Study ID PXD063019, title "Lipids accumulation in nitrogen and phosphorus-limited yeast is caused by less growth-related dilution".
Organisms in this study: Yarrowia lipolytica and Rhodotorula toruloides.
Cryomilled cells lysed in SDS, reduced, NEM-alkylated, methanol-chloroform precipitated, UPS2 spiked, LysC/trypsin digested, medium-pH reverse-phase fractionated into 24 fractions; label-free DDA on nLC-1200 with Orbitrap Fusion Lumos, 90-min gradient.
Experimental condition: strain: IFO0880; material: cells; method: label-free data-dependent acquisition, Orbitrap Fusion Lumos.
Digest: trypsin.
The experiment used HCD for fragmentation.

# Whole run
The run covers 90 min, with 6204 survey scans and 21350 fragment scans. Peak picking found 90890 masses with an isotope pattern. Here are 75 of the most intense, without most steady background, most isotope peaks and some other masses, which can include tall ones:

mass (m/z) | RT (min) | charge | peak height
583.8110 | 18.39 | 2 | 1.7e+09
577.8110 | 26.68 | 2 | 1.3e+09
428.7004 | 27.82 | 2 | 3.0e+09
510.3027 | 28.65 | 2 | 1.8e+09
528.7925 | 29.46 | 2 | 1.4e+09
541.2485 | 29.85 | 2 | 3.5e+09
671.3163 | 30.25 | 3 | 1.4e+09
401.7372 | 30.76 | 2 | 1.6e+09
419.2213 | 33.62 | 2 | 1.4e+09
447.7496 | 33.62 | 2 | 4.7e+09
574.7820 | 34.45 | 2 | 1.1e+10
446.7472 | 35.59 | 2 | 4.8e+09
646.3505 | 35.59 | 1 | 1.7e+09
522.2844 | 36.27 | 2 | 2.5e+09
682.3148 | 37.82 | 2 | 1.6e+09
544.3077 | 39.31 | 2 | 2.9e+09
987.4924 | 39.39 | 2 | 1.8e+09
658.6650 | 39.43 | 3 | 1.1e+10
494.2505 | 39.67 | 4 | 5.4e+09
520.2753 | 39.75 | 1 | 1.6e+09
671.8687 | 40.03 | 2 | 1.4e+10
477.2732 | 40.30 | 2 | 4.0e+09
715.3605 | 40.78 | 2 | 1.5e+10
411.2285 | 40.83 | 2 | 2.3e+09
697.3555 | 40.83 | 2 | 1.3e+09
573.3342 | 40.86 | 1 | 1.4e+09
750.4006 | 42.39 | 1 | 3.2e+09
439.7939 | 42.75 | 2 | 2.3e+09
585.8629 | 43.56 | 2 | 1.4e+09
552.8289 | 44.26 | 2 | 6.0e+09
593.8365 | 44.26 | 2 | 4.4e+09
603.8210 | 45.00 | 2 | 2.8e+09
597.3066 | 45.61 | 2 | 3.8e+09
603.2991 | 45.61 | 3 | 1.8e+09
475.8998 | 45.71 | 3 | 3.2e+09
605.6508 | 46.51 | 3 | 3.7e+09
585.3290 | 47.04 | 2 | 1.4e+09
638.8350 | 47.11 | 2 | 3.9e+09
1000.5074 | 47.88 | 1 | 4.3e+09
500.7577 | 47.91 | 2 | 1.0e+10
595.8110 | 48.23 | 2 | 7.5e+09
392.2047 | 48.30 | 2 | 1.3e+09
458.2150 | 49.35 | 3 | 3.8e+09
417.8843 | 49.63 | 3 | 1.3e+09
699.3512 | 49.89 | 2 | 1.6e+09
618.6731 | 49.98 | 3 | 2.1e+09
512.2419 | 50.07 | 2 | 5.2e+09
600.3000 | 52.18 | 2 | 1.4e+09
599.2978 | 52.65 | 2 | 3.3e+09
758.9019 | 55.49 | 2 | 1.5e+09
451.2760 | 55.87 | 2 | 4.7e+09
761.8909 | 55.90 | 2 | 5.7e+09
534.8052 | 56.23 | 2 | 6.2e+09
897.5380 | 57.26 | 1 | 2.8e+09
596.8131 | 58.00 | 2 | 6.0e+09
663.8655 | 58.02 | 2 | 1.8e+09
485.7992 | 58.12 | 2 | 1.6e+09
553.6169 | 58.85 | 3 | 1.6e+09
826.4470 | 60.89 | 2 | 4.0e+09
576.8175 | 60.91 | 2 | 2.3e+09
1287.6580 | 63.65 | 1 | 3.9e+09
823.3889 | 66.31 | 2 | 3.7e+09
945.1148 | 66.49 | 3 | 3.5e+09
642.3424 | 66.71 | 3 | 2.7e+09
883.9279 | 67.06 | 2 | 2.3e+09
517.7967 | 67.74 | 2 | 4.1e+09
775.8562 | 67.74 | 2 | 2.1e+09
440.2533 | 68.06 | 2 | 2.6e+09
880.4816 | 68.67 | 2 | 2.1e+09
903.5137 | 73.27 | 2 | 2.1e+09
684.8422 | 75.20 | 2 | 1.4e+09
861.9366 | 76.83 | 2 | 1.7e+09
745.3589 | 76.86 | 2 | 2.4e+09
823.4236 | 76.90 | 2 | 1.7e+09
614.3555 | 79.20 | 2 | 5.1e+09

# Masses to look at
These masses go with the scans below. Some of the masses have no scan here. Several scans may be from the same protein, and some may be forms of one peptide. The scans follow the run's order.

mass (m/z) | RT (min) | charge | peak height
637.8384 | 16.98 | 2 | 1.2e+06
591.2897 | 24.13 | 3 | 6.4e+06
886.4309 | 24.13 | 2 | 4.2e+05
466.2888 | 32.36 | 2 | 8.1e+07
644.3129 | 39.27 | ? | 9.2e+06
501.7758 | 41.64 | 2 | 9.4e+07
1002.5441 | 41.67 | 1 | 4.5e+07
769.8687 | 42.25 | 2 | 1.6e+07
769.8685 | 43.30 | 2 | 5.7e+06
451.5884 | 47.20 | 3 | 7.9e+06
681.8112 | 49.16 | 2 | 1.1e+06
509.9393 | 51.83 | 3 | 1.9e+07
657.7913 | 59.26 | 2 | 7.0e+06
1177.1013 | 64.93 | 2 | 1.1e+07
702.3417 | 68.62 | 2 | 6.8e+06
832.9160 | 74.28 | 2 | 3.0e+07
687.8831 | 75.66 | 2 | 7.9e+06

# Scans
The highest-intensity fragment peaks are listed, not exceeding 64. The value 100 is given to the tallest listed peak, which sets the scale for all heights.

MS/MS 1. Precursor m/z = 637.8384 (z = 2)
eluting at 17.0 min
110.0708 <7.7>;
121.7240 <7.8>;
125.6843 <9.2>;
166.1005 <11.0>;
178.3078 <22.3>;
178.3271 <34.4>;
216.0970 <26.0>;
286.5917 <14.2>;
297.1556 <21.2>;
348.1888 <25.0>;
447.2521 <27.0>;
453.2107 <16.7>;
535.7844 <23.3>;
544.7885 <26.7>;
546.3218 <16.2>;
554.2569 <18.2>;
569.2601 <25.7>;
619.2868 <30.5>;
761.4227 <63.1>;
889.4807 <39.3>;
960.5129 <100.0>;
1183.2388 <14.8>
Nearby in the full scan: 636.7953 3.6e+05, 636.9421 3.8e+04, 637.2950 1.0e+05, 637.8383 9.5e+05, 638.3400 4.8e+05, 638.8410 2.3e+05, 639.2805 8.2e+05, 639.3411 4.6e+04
Annotated peaks: 348.1888 y(3) +NSK; 447.2521 y(4) +V; 546.3218 y(5) +V; 761.4227 y(7) +SQ; 889.4807 y(8) +Q; 960.5129 y(9) +A; 544.7885 y(10)++ +Q; 535.7844 y(10)-H2O++; 297.1556 b(3)-H2O; 216.0970 internal-SQ
Leading candidate: VSQAQSQVVNSK
P(correct): 99%
From: BY PROTMAP: gi|472585087|gb|EMS22653.1| aminoglycoside phosphotransferase [Rhodosporidium toruloides NP11] gi|647403409|emb|CDR49537.1| RHTO0S27e01772g1_1 [Rhodosporidium toruloides] (FGENESH: predicted gene_6.80, A0A0K3CFH3)

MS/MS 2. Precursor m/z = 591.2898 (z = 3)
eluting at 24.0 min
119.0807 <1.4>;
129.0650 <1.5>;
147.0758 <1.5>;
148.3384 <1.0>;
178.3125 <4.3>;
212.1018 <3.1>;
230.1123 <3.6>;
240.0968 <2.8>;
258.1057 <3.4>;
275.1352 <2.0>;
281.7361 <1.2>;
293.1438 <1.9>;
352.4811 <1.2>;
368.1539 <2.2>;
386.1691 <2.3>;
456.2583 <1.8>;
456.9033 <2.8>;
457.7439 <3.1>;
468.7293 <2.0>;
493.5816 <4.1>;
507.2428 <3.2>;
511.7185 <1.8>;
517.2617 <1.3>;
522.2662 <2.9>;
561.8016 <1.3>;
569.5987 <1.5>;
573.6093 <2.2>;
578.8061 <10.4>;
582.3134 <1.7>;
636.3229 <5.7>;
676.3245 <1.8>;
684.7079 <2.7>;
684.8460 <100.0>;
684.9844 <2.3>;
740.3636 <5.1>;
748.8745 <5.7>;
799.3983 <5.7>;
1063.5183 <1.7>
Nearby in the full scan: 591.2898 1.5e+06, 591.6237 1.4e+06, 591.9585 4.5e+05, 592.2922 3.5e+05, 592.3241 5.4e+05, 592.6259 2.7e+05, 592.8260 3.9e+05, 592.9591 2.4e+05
Annotated peaks: 456.2583 y(4); 457.7439 y(8)++; 522.2662 y(9)++ +E; 578.8061 y(10)++ +L; 636.3229 y(11)++ +D; 684.8460 y(12)++ +P; 748.8745 y(13)++ +Q; 799.3983 y(14)++ +T; 740.3636 y(13)-NH3++; 258.1057 b(3)-H2O; 386.1691 b(4)-H2O; 147.0758 a(2); 212.1018 internal-TQ-H2O; 230.1123 internal-TQ
Leading candidate: SSTQPDLESQSRPPSR
P(correct): 99%
From: Cell division control protein (AAT19DRAFT_9270, A0A2T0AJP0)

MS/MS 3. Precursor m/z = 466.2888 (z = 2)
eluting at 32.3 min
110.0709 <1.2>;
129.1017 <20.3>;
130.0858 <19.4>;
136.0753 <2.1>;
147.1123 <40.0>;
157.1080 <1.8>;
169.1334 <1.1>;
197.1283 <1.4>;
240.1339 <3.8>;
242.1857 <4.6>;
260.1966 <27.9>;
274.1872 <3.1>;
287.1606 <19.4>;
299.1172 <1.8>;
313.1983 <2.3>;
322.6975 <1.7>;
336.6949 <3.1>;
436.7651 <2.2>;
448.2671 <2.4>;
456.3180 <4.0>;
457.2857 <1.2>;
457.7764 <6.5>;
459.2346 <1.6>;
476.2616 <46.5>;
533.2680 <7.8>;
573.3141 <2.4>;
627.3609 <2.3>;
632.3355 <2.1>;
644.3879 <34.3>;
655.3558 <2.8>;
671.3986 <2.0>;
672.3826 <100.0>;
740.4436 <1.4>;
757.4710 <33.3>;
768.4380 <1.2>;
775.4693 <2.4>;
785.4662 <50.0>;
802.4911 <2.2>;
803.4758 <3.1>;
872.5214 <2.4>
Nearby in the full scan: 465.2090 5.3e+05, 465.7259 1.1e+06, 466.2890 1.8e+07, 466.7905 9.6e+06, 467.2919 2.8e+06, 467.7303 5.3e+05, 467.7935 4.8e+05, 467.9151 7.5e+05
Annotated peaks: 147.1123 y(1) +K; 260.1966 y(2) +I; 456.3180 y(4) +PV; 775.4693 y(7) +GVY; 313.1983 b(3) +RGV; 476.2616 b(4) +Y; 573.3141 b(5) +P; 287.1606 b(5)++; 672.3826 b(6) +V; 336.6949 b(6)++; 785.4662 b(7) +I; 129.1017 y(1)-H2O; 130.0858 y(1)-NH3; 242.1857 y(2)-H2O; 459.2346 b(4)-NH3; 655.3558 b(6)-NH3; 768.4380 b(7)-NH3; 448.2671 a(4); 644.3879 a(6); 757.4710 a(7); 457.2857 parent-H2O++; 457.7764 parent-NH3++; 169.1334 internal-PV-CO; 197.1283 internal-PV; 136.0753 imm. Y
Leading candidate: RGVYPVIK
P(correct): 99%
From: Protein HGH1 homolog (Rt10032_c01g0103, A0A511K7W4)

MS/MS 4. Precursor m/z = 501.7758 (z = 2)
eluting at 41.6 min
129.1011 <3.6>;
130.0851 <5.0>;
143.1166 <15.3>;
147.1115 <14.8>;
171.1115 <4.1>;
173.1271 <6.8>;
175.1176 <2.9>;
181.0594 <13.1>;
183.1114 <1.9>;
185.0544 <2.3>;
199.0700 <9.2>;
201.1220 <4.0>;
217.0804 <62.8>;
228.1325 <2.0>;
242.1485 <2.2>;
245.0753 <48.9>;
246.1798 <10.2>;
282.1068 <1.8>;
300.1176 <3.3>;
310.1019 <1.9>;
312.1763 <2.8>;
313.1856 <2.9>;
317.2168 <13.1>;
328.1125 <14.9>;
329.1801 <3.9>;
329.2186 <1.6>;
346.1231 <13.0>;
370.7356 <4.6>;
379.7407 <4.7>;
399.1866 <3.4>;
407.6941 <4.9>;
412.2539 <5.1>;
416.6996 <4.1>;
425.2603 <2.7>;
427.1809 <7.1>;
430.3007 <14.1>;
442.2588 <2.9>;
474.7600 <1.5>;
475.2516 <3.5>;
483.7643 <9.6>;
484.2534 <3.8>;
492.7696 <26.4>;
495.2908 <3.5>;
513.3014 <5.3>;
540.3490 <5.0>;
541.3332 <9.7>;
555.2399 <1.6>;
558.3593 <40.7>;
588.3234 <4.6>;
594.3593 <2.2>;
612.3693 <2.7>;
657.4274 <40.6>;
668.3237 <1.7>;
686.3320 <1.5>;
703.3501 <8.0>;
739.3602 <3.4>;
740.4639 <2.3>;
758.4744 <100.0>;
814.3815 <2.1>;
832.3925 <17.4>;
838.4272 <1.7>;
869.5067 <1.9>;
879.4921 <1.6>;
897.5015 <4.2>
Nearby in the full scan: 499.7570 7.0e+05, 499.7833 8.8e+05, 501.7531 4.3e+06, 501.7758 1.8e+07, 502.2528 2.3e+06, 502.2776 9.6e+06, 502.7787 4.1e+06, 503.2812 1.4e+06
Annotated peaks: 147.1115 y(1) +K; 246.1798 y(2) +V; 317.2168 y(3) +A; 430.3007 y(4) +L; 558.3593 y(5) +Q; 657.4274 y(6) +V; 329.2186 y(6)++; 758.4744 y(7) +T; 379.7407 y(7)++; 245.0753 b(2) +DE; 346.1231 b(3) +T; 686.3320 b(6) +VQL; 129.1011 y(1)-H2O; 130.0851 y(1)-NH3; 541.3332 y(5)-NH3; 740.4639 y(7)-H2O; 370.7356 y(7)-H2O++; 869.5067 y(8)-H2O; 328.1125 b(3)-H2O; 427.1809 b(4)-H2O; 555.2399 b(5)-H2O; 668.3237 b(6)-H2O; 739.3602 b(7)-H2O; 838.4272 b(8)-H2O; 217.0804 a(2); 492.7696 parent-H2O++; 143.1166 internal-AV-CO; 171.1115 internal-AV; 173.1271 internal-TV-CO; 183.1114 internal-TV-H2O; 201.1220 internal-TV; 228.1325 internal-VQ; 242.1485 internal-QL; 313.1856 internal-QLA; 329.1801 internal-TVQ; 412.2539 internal-VQLA
Leading candidate: DETVQLAVK
P(correct): 99%
From: 20S proteasome subunit alpha 4 (Rt10032_c17g5890, A0A511KNB1)

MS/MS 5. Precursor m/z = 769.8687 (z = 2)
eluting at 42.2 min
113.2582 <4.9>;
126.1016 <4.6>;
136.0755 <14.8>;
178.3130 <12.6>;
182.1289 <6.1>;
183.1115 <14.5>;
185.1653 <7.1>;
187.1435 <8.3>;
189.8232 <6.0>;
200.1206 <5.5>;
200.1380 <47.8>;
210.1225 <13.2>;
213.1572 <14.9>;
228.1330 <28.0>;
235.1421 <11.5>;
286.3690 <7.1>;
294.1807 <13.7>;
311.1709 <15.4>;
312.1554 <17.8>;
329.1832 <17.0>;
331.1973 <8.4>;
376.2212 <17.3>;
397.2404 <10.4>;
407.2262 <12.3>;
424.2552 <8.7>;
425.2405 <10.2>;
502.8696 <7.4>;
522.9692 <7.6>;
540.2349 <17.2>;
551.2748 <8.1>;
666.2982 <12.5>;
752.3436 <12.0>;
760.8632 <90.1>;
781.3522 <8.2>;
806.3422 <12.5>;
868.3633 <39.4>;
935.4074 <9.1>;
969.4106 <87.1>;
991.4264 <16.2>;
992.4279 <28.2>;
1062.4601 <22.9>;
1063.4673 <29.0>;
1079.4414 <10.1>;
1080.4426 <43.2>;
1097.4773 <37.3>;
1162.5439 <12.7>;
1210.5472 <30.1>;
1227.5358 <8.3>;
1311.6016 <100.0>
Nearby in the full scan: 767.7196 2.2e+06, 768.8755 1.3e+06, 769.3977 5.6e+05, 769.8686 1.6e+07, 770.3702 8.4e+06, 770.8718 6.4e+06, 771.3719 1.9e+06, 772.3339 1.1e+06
Annotated peaks: 294.1807 y(2) +FK; 551.2748 y(4) +EQ; 666.2982 y(5) +D; 868.3633 y(7) +SD; 969.4106 y(8) +T; 1097.4773 y(9) +Q; 1210.5472 y(10) +L; 1311.6016 y(11) +T; 228.1330 b(2) +QV; 329.1832 b(3) +T; 1079.4414 y(9)-H2O; 1080.4426 y(9)-NH3; 540.2349 y(9)-H2O++; 210.1225 b(2)-H2O; 311.1709 b(3)-H2O; 312.1554 b(3)-NH3; 424.2552 b(4)-H2O; 425.2405 b(4)-NH3; 1227.5358 b(11)-H2O; 200.1380 a(2); 760.8632 parent-H2O++
Leading candidate: QVTLQTSDDEQFK
P(correct): 99%
From: E3 ubiquitin ligase complex SCF subunit (Rt10032_c02g0881, A0A511KBS7)

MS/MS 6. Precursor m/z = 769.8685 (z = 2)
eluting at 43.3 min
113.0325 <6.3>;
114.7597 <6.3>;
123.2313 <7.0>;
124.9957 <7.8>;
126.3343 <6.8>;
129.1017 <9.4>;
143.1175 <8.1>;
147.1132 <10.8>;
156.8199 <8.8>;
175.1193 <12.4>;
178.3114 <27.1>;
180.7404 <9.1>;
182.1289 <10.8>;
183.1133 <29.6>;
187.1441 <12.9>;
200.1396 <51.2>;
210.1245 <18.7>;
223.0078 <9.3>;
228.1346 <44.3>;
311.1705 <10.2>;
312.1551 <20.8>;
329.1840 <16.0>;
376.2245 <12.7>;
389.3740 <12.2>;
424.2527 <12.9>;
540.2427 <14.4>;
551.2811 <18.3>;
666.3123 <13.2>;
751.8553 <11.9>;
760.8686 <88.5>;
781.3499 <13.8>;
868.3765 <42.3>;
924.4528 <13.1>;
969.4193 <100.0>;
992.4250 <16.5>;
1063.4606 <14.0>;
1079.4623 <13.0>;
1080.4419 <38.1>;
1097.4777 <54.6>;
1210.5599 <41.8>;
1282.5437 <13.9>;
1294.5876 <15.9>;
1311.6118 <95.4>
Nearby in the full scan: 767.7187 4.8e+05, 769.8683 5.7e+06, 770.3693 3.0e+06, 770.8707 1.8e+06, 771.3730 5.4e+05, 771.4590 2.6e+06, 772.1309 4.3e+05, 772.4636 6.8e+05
Same precursor as scan 5. Shared peaks include scan 5's b(3), y(4), y(5), y(7), y(8), y(9), y(10) and y(11).
Annotated peaks: 147.1132 y(1) +K; 551.2811 y(4) +EQF; 666.3123 y(5) +D; 868.3765 y(7) +SD; 969.4193 y(8) +T; 1097.4777 y(9) +Q; 1210.5599 y(10) +L; 1311.6118 y(11) +T; 228.1346 b(2) +QV; 329.1840 b(3) +T; 129.1017 y(1)-H2O; 1079.4623 y(9)-H2O; 1080.4419 y(9)-NH3; 540.2427 y(9)-H2O++; 1294.5876 y(11)-NH3; 210.1245 b(2)-H2O; 311.1705 b(3)-H2O; 312.1551 b(3)-NH3; 424.2527 b(4)-H2O; 200.1396 a(2); 760.8686 parent-H2O++
Leading candidate: QVTLQTSDDEQFK
P(correct): 99%
From: E3 ubiquitin ligase complex SCF subunit (Rt10032_c02g0881, A0A511KBS7)

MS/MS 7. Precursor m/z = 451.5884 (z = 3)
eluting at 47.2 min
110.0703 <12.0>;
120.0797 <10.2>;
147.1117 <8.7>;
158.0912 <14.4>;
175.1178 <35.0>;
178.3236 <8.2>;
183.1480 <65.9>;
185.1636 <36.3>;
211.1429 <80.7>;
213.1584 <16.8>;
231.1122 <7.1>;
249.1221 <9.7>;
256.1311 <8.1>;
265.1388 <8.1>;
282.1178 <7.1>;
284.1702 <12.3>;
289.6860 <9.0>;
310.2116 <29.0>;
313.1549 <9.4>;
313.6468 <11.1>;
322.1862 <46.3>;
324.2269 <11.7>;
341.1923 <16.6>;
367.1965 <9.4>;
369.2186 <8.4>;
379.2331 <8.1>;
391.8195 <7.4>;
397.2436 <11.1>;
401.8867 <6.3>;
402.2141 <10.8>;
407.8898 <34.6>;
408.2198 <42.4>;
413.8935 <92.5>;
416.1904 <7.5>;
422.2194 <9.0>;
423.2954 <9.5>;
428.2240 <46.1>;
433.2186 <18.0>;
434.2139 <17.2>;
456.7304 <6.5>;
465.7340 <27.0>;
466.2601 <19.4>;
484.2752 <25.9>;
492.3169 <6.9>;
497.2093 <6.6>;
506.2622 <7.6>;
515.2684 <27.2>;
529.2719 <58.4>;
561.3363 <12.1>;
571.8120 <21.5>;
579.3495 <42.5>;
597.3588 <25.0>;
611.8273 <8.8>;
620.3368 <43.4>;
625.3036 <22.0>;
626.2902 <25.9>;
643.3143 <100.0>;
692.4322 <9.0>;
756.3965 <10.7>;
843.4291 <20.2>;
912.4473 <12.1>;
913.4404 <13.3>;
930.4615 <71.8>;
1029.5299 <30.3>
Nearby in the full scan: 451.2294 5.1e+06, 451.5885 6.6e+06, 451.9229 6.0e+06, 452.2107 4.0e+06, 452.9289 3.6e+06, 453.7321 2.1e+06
Annotated peaks: 147.1117 y(1) +K; 284.1702 y(2) +H; 341.1923 y(3) +G; 428.2240 y(4) +S; 529.2719 y(5) +T; 265.1388 y(5)++; 643.3143 y(6) +N; 756.3965 y(7) +I; 843.4291 y(8) +S; 422.2194 y(8)++; 930.4615 y(9) +S; 465.7340 y(9)++; 1029.5299 y(10) +V; 515.2684 y(10)++; 571.8120 y(11)++ +L; 620.3368 y(12)++ +P; 413.8935 y(12)+++; 211.1429 b(2) +LP; 324.2269 b(3) +L; 423.2954 b(4) +V; 597.3588 b(6) +SS; 256.1311 y(5)-H2O++; 625.3036 y(6)-H2O; 626.2902 y(6)-NH3; 313.1549 y(6)-H2O++; 313.6468 y(6)-NH3++; 912.4473 y(9)-H2O; 913.4404 y(9)-NH3; 456.7304 y(9)-H2O++; 506.2622 y(10)-H2O++; 611.8273 y(12)-NH3++; 492.3169 b(5)-H2O; 579.3495 b(6)-H2O; 692.4322 b(7)-H2O; 183.1480 a(2); 185.1636 internal-LV-CO; 213.1584 internal-LV; 282.1178 internal-SGH; 310.2116 internal-PLV; 397.2436 internal-PLVS; 484.2752 internal-PLVSS; 110.0703 imm. H
Leading candidate: LPLVSSINTSGHK
P(correct): 99%
From: Glutamate decarboxylase (AAT19DRAFT_10722, A0A2S9ZZK6)

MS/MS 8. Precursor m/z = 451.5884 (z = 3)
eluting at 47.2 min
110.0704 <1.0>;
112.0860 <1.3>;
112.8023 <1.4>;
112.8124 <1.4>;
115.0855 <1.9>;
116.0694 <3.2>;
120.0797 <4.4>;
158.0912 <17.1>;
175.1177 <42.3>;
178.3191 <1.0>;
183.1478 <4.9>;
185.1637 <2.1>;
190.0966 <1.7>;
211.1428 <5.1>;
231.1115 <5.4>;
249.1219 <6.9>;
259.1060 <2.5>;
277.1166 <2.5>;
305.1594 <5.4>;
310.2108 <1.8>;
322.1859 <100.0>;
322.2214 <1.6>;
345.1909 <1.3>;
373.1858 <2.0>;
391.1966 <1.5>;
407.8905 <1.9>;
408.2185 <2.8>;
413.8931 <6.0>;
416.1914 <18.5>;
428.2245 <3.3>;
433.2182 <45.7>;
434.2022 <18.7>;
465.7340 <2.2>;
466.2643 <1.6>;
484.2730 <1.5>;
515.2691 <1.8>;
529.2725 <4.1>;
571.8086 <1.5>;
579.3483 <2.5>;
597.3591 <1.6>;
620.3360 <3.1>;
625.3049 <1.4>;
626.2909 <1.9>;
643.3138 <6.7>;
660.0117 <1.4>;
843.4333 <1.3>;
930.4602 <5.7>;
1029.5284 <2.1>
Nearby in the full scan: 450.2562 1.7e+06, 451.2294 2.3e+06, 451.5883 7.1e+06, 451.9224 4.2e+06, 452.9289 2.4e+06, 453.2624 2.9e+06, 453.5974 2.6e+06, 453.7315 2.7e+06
Same precursor as scan 7 and at about the same time. Shared peaks include scan 7's y(8), y(9), y(9)++, y(10), y(10)++, y(11)++, y(12)++ and y(12)+++.
Annotated peaks: 428.2245 y(4); 529.2725 y(5) +T; 643.3138 y(6) +N; 843.4333 y(8) +SI; 930.4602 y(9) +S; 465.7340 y(9)++; 1029.5284 y(10) +V; 515.2691 y(10)++; 571.8086 y(11)++ +L; 620.3360 y(12)++ +P; 413.8931 y(12)+++; 211.1428 b(2) +LP; 597.3591 b(6); 625.3049 y(6)-H2O; 626.2909 y(6)-NH3; 579.3483 b(6)-H2O; 183.1478 a(2); 110.0704 imm. H
Leading candidate: LPLVSSINTSGHK
P(correct): 90%
From: Glutamate decarboxylase (AAT19DRAFT_10722, A0A2S9ZZK6)

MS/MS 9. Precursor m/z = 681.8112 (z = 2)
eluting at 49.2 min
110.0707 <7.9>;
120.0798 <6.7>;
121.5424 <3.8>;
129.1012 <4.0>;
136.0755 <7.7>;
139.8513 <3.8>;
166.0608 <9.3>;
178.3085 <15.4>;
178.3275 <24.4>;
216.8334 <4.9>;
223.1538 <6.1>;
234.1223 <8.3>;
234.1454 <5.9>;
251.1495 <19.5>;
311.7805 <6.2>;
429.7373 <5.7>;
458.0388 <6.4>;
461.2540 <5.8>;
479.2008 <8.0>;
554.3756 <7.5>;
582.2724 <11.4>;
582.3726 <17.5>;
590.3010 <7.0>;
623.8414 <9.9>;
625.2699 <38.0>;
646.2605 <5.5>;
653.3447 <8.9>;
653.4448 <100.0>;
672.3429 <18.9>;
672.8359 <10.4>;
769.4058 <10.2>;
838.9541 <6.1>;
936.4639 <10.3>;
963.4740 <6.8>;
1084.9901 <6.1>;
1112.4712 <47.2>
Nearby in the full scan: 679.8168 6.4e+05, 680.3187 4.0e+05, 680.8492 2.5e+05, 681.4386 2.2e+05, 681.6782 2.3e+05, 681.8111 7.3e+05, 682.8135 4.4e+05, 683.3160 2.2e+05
Annotated peaks: 234.1454 y(2) +SK; 1112.4712 y(9); 625.2699 y(10)++ +H; 251.1495 b(2) +IH; 479.2008 b(3) +C(+125.05); 129.1012 y(1)-H2O; 223.1538 a(2); 110.0707 imm. H; 120.0798 imm. F
Leading candidate: IHC(+125.05)GMFVSESK
P(correct): 90%
From: Chorismate mutase (AAT19DRAFT_9704, A0A2T0A0R8)

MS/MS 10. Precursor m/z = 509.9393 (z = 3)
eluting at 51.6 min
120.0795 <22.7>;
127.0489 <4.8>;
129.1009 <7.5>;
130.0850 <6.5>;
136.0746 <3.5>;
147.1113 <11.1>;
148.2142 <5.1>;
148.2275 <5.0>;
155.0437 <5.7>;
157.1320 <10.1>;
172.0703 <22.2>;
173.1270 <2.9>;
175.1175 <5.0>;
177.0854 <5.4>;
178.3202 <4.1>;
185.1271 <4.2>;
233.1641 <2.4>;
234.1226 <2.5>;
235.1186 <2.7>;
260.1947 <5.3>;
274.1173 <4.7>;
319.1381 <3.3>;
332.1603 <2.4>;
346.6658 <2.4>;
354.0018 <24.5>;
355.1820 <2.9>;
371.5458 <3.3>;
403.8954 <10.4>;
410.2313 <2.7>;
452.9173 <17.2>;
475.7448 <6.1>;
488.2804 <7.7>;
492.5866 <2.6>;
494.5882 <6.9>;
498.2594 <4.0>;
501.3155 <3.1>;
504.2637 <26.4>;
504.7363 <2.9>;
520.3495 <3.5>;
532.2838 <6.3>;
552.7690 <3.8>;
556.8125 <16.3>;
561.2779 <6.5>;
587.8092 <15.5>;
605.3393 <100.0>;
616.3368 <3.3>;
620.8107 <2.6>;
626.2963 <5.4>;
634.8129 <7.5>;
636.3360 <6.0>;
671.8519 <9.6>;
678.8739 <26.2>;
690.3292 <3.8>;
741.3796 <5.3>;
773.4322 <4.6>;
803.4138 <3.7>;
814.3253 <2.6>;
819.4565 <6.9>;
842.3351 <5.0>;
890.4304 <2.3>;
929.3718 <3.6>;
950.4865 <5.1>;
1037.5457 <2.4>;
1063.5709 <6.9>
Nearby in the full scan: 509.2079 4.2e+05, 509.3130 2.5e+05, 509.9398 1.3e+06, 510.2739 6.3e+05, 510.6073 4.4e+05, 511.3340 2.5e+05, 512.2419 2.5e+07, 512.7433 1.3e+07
Annotated peaks: 147.1113 y(1) +K; 260.1947 y(2) +L; 520.3495 y(4) +LF; 819.4565 y(7) +PSD; 410.2313 y(7)++; 488.2804 y(8)++ +R; 556.8125 y(9)++ +H; 605.3393 y(10)++ +P; 403.8954 y(10)+++; 678.8739 y(11)++ +F; 452.9173 y(11)+++; 172.0703 b(2) +GN; 319.1381 b(3) +F; 355.1820 b(6)++ +PHR; 504.7363 b(9)++ +PSD; 561.2779 b(10)++ +L; 634.8129 b(11)++ +F; 129.1009 y(1)-H2O; 130.0850 y(1)-NH3; 155.0437 b(2)-NH3; 346.6658 b(6)-NH3++; 552.7690 b(10)-NH3++; 626.2963 b(11)-NH3++; 504.2637 parent-NH3+++; 235.1186 internal-PH; 690.3292 internal-PHRPSD; 120.0795 imm. F
Leading candidate: GNFPHRPSDLFLK
P(correct): 99%
From: PLD phosphodiesterase domain-containing protein (AAT19DRAFT_10310, A0A2T0A0C4)

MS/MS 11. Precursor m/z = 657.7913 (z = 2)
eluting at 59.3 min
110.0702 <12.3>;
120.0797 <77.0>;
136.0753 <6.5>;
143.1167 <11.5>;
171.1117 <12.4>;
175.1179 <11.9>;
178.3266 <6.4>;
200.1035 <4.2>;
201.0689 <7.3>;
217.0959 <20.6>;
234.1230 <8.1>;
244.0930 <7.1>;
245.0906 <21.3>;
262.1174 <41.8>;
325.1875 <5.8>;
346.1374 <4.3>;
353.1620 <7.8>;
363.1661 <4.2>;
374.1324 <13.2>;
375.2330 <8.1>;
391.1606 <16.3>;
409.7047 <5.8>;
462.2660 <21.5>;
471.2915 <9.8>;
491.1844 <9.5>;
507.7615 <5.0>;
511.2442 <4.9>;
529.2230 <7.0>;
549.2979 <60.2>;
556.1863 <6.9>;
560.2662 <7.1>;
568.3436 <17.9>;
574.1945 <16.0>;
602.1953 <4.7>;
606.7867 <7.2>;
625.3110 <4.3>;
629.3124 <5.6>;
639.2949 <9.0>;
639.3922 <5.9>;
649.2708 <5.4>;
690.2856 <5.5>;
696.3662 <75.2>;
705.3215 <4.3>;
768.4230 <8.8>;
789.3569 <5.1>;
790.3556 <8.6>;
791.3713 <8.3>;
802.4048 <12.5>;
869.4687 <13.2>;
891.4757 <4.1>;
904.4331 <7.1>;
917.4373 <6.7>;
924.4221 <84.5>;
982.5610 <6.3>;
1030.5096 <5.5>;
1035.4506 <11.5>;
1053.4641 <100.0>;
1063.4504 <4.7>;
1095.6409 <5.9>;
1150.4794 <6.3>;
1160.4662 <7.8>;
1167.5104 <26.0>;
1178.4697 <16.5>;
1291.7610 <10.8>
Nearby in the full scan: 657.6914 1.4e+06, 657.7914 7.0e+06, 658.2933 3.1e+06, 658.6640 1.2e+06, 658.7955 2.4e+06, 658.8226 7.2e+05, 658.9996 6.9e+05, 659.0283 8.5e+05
Annotated peaks: 175.1179 y(1) +R; 375.2330 y(3) +SL; 462.2660 y(4) +S; 549.2979 y(5) +S; 696.3662 y(6) +F; 924.4221 y(7) +C(+125.05); 1053.4641 y(8) +E; 1167.5104 y(9) +N; 262.1174 b(2) +FN; 391.1606 b(3) +E; 1035.4506 y(8)-H2O; 1150.4794 y(9)-NH3; 245.0906 b(2)-NH3; 374.1324 b(3)-NH3; 602.1953 b(4)-NH3; 234.1230 a(2); 363.1661 a(3); 244.0930 internal-NE; 120.0797 imm. F
Leading candidate: FNEC(+125.05)FSSSLR
P(correct): 99%
From: BY PROTMAP: gi|472583032|gb|EMS20694.1| C-4 methylsterol oxidase [Rhodosporidium toruloides NP11] gi|647396633|emb|CDR39072.1| RHTO0S04e00650g1_1 [Rhodosporidium toruloides] (FGENESH: predicted gene_9.330, A0A0K3CJL0)

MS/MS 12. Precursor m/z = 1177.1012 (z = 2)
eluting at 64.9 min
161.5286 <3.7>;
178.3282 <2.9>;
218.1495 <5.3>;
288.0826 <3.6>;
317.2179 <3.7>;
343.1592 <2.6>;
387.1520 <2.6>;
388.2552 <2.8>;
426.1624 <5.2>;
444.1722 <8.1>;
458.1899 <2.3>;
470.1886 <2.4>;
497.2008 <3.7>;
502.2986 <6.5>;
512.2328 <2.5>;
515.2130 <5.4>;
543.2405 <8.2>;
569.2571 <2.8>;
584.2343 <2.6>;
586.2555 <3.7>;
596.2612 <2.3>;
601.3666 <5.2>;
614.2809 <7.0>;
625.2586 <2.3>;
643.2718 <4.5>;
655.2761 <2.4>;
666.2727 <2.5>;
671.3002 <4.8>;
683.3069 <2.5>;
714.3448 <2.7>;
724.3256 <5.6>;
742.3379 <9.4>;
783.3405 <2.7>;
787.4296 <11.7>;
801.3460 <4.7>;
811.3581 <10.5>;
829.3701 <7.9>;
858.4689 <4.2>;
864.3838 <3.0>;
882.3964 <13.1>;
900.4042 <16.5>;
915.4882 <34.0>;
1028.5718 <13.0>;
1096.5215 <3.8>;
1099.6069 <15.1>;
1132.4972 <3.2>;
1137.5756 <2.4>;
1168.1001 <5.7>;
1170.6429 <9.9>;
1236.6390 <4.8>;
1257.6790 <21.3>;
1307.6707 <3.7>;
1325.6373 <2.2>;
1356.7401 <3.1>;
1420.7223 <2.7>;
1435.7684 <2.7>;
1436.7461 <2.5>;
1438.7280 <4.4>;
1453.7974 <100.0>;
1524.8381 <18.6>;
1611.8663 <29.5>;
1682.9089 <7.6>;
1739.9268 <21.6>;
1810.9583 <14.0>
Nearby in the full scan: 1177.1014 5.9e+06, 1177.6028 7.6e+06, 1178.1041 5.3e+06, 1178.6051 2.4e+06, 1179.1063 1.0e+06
Annotated peaks: 218.1495 y(2) +AK; 317.2179 y(3) +V; 388.2552 y(4) +A; 502.2986 y(5) +N; 601.3666 y(6) +V; 787.4296 y(8) +GE; 858.4689 y(9) +A; 915.4882 y(10) +G; 1028.5718 y(11) +I; 1099.6069 y(12) +A; 1170.6429 y(13) +A; 1257.6790 y(14) +S; 1356.7401 y(15) +V; 1453.7974 y(16) +P; 1524.8381 y(17) +A; 1611.8663 y(18) +S; 1682.9089 y(19) +A; 1739.9268 y(20) +G; 1810.9583 y(21) +A; 444.1722 b(5); 543.2405 b(6) +V; 614.2809 b(7) +A; 671.3002 b(8) +G; 742.3379 b(9) +A; 829.3701 b(10) +S; 900.4042 b(11) +A; 1096.5215 b(13) +PV; 1325.6373 b(16) +SAA; 1438.7280 b(17) +I; 426.1624 b(5)-H2O; 596.2612 b(7)-H2O; 724.3256 b(9)-H2O; 811.3581 b(10)-H2O; 882.3964 b(11)-H2O; 714.3448 a(9); 1168.1001 parent-H2O++; 288.0826 internal-DGD; 343.1592 internal-EVN; 387.1520 internal-VDGD
Leading candidate: GVDGDVAGASAPVSAAIGAGEVNAVAK
P(correct): 99%
From: non-specific serine/threonine protein kinase (FGENESH: predicted gene_6.197, A0A0K3CCE8)

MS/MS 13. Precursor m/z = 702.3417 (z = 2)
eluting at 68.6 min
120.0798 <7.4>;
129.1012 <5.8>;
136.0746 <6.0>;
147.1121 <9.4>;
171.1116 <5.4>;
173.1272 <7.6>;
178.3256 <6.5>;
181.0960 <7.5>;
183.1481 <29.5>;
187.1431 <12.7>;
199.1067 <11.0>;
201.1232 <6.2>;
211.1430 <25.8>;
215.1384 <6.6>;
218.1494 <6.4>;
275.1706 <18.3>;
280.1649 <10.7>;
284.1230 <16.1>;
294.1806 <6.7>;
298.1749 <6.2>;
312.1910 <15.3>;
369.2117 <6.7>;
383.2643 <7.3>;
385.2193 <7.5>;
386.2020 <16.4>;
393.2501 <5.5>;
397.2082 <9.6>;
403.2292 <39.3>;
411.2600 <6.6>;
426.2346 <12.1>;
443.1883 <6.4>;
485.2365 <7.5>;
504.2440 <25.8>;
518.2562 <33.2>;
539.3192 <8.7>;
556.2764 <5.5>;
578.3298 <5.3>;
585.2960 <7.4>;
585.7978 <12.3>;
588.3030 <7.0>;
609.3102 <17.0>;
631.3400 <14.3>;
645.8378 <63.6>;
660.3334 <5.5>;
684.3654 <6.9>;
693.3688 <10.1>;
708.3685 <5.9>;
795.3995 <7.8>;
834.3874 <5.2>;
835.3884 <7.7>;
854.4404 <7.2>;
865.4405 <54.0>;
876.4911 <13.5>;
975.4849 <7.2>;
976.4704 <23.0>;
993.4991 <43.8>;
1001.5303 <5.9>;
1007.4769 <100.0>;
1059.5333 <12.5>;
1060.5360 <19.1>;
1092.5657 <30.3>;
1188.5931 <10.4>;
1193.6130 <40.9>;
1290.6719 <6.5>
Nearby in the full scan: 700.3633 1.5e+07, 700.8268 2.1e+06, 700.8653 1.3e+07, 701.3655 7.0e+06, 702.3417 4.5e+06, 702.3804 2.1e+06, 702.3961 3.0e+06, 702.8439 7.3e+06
Annotated peaks: 708.3685 y(6); 795.3995 y(7) +S; 1007.4769 y(9) +PD; 504.2440 y(9)++; 609.3102 y(11)++ +PL; 284.1230 b(3) +ADP; 397.2082 b(4) +L; 369.2117 a(4); 120.0798 imm. F
Leading candidate: ADPLPDSLDAFSR
P(correct): 80%
Other possibilities: other - 20%
From: BY PROTMAP: gi|472582498|gb|EMS20184.1| B-block binding subunit of TFIIIC family protein [Rhodosporidium toruloides NP11] gi|647402374|emb|CDR48628.1| RHTO0S19e01068g1_1 [Rhodosporidium toruloides] (FGENESH: predicted gene_13.186, A0A0K3CPW1), if the peptide is right

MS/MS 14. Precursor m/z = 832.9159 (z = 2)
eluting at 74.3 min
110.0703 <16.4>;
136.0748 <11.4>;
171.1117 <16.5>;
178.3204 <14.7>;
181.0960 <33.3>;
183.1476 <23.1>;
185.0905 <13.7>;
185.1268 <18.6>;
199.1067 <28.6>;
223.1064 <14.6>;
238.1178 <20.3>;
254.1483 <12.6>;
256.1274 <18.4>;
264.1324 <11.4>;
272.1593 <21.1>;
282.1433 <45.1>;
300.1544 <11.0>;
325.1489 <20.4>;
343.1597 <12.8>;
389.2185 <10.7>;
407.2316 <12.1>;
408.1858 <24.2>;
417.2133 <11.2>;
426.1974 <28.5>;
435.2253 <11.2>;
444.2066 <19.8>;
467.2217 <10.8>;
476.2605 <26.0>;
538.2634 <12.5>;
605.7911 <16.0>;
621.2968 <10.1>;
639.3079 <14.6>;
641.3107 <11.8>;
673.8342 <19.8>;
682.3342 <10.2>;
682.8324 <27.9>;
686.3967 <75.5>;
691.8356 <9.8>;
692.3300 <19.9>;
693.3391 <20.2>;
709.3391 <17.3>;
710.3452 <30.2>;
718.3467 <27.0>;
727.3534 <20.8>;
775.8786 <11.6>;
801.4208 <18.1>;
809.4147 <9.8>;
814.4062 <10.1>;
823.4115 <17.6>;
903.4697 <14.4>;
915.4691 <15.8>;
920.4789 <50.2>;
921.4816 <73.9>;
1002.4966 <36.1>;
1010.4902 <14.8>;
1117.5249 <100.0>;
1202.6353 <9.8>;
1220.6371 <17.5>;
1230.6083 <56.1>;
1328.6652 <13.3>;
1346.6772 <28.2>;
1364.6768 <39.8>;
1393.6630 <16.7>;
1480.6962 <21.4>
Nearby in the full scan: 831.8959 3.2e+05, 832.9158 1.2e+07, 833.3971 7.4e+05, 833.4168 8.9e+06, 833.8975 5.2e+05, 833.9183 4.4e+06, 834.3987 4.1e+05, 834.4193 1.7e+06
Annotated peaks: 476.2605 y(4); 686.3967 y(6) +PL; 801.4208 y(7) +D; 915.4691 y(8) +N; 1002.4966 y(9) +S; 1117.5249 y(10) +D; 1230.6083 y(11) +L; 1393.6630 y(12) +Y; 1480.6962 y(13) +S; 185.1268 b(2) +LA; 272.1593 b(3) +S; 435.2253 b(4) +Y; 254.1483 b(3)-H2O; 417.2133 b(4)-H2O; 136.0748 imm. Y
Leading candidate: LASYLDSNDPLGPFR
P(correct): 99%
From: Kynureninase (FGENESH: predicted gene_1.316, A0A0K3C7K7)

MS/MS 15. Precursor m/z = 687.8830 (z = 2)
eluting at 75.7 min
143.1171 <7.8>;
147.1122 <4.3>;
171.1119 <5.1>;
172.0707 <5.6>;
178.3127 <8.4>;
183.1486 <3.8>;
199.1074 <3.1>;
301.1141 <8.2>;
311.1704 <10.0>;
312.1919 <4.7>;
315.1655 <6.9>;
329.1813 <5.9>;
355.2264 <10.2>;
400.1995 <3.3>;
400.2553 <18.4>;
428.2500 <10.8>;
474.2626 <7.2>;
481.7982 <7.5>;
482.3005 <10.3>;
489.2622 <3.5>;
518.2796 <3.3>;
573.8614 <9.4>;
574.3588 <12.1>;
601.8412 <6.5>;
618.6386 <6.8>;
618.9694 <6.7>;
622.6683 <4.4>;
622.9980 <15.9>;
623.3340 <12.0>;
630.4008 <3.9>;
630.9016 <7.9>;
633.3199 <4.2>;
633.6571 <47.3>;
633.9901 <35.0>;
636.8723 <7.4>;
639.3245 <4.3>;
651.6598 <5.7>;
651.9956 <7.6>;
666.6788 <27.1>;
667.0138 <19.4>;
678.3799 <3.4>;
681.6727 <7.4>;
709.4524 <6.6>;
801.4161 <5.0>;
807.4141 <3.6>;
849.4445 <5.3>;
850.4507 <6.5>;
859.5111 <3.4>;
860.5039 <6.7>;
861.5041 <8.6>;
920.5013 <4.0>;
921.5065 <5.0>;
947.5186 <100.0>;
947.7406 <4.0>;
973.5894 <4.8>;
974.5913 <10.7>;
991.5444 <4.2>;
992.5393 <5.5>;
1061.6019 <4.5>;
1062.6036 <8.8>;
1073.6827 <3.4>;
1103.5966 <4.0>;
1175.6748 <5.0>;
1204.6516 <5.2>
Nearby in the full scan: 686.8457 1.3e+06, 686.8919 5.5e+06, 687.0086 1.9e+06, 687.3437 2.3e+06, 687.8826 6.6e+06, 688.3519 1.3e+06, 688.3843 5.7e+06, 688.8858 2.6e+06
Annotated peaks: 147.1122 y(1) +K; 489.2622 y(4) +IND; 850.4507 y(7) +FTI; 947.5186 y(8) +P; 474.2626 y(8)++; 1103.5966 y(10) +GV; 1204.6516 y(11) +T; 171.1119 b(2) +GI; 329.1813 b(4) +TG; 428.2500 b(5) +V; 311.1704 b(4)-H2O; 143.1171 a(2); 400.2553 a(5)
Leading candidate: GITGVPFTIINDK
P(correct): 99%
From: Thioredoxin-like protein (AAT19DRAFT_16593, A0A2T0A3T0)

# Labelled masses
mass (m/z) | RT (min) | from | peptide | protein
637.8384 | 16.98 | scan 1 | VSQAQSQVVNSK | BY PROTMAP: gi|472585087|gb|EMS22653.1| aminoglycoside phosphotransferase [Rhodosporidium toruloides NP11] gi|647403409|emb|CDR49537.1| RHTO0S27e01772g1_1 [Rhodosporidium toruloides] (A0A0K3CFH3)
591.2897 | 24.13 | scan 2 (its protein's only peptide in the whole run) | SSTQPDLESQSRPPSR | Cell division control protein (A0A2T0AJP0) (rests on one peptide)
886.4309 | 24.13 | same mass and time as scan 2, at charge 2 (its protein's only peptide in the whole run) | SSTQPDLESQSRPPSR | Cell division control protein (A0A2T0AJP0) (rests on one peptide)
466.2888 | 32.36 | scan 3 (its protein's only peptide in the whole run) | RGVYPVIK | Protein HGH1 homolog (A0A511K7W4) (rests on one peptide)
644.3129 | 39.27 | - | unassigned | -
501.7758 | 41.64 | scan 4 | DETVQLAVK | 20S proteasome subunit alpha 4 (A0A511KNB1)
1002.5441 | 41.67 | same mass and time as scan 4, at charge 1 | DETVQLAVK | 20S proteasome subunit alpha 4 (A0A511KNB1)
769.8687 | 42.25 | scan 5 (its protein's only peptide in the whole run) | QVTLQTSDDEQFK | E3 ubiquitin ligase complex SCF subunit (A0A511KBS7) (rests on one peptide)
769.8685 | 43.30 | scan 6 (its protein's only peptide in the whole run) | QVTLQTSDDEQFK | E3 ubiquitin ligase complex SCF subunit (A0A511KBS7) (rests on one peptide)
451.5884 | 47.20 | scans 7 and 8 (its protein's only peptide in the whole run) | LPLVSSINTSGHK | Glutamate decarboxylase (A0A2S9ZZK6) (rests on one peptide)
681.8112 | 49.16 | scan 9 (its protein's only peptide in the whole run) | IHC(+125.05)GMFVSESK | Chorismate mutase (A0A2T0A0R8) (rests on one peptide)
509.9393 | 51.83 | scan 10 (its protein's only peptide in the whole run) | GNFPHRPSDLFLK | PLD phosphodiesterase domain-containing protein (A0A2T0A0C4) (rests on one peptide)
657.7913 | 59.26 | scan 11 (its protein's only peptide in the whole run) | FNEC(+125.05)FSSSLR | BY PROTMAP: gi|472583032|gb|EMS20694.1| C-4 methylsterol oxidase [Rhodosporidium toruloides NP11] gi|647396633|emb|CDR39072.1| RHTO0S04e00650g1_1 [Rhodosporidium toruloides] (A0A0K3CJL0) (rests on one peptide)
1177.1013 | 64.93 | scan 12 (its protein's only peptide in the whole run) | GVDGDVAGASAPVSAAIGAGEVNAVAK | non-specific serine/threonine protein kinase (A0A0K3CCE8) (rests on one peptide)
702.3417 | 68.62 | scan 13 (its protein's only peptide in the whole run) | ADPLPDSLDAFSR (uncertain) | BY PROTMAP: gi|472582498|gb|EMS20184.1| B-block binding subunit of TFIIIC family protein [Rhodosporidium toruloides NP11] gi|647402374|emb|CDR48628.1| RHTO0S19e01068g1_1 [Rhodosporidium toruloides] (A0A0K3CPW1), if the peptide is right (rests on one peptide)
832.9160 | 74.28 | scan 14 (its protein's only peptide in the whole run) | LASYLDSNDPLGPFR | Kynureninase (A0A0K3C7K7) (rests on one peptide)
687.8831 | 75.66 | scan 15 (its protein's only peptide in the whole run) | GITGVPFTIINDK | Thioredoxin-like protein (A0A2T0A3T0) (rests on one peptide)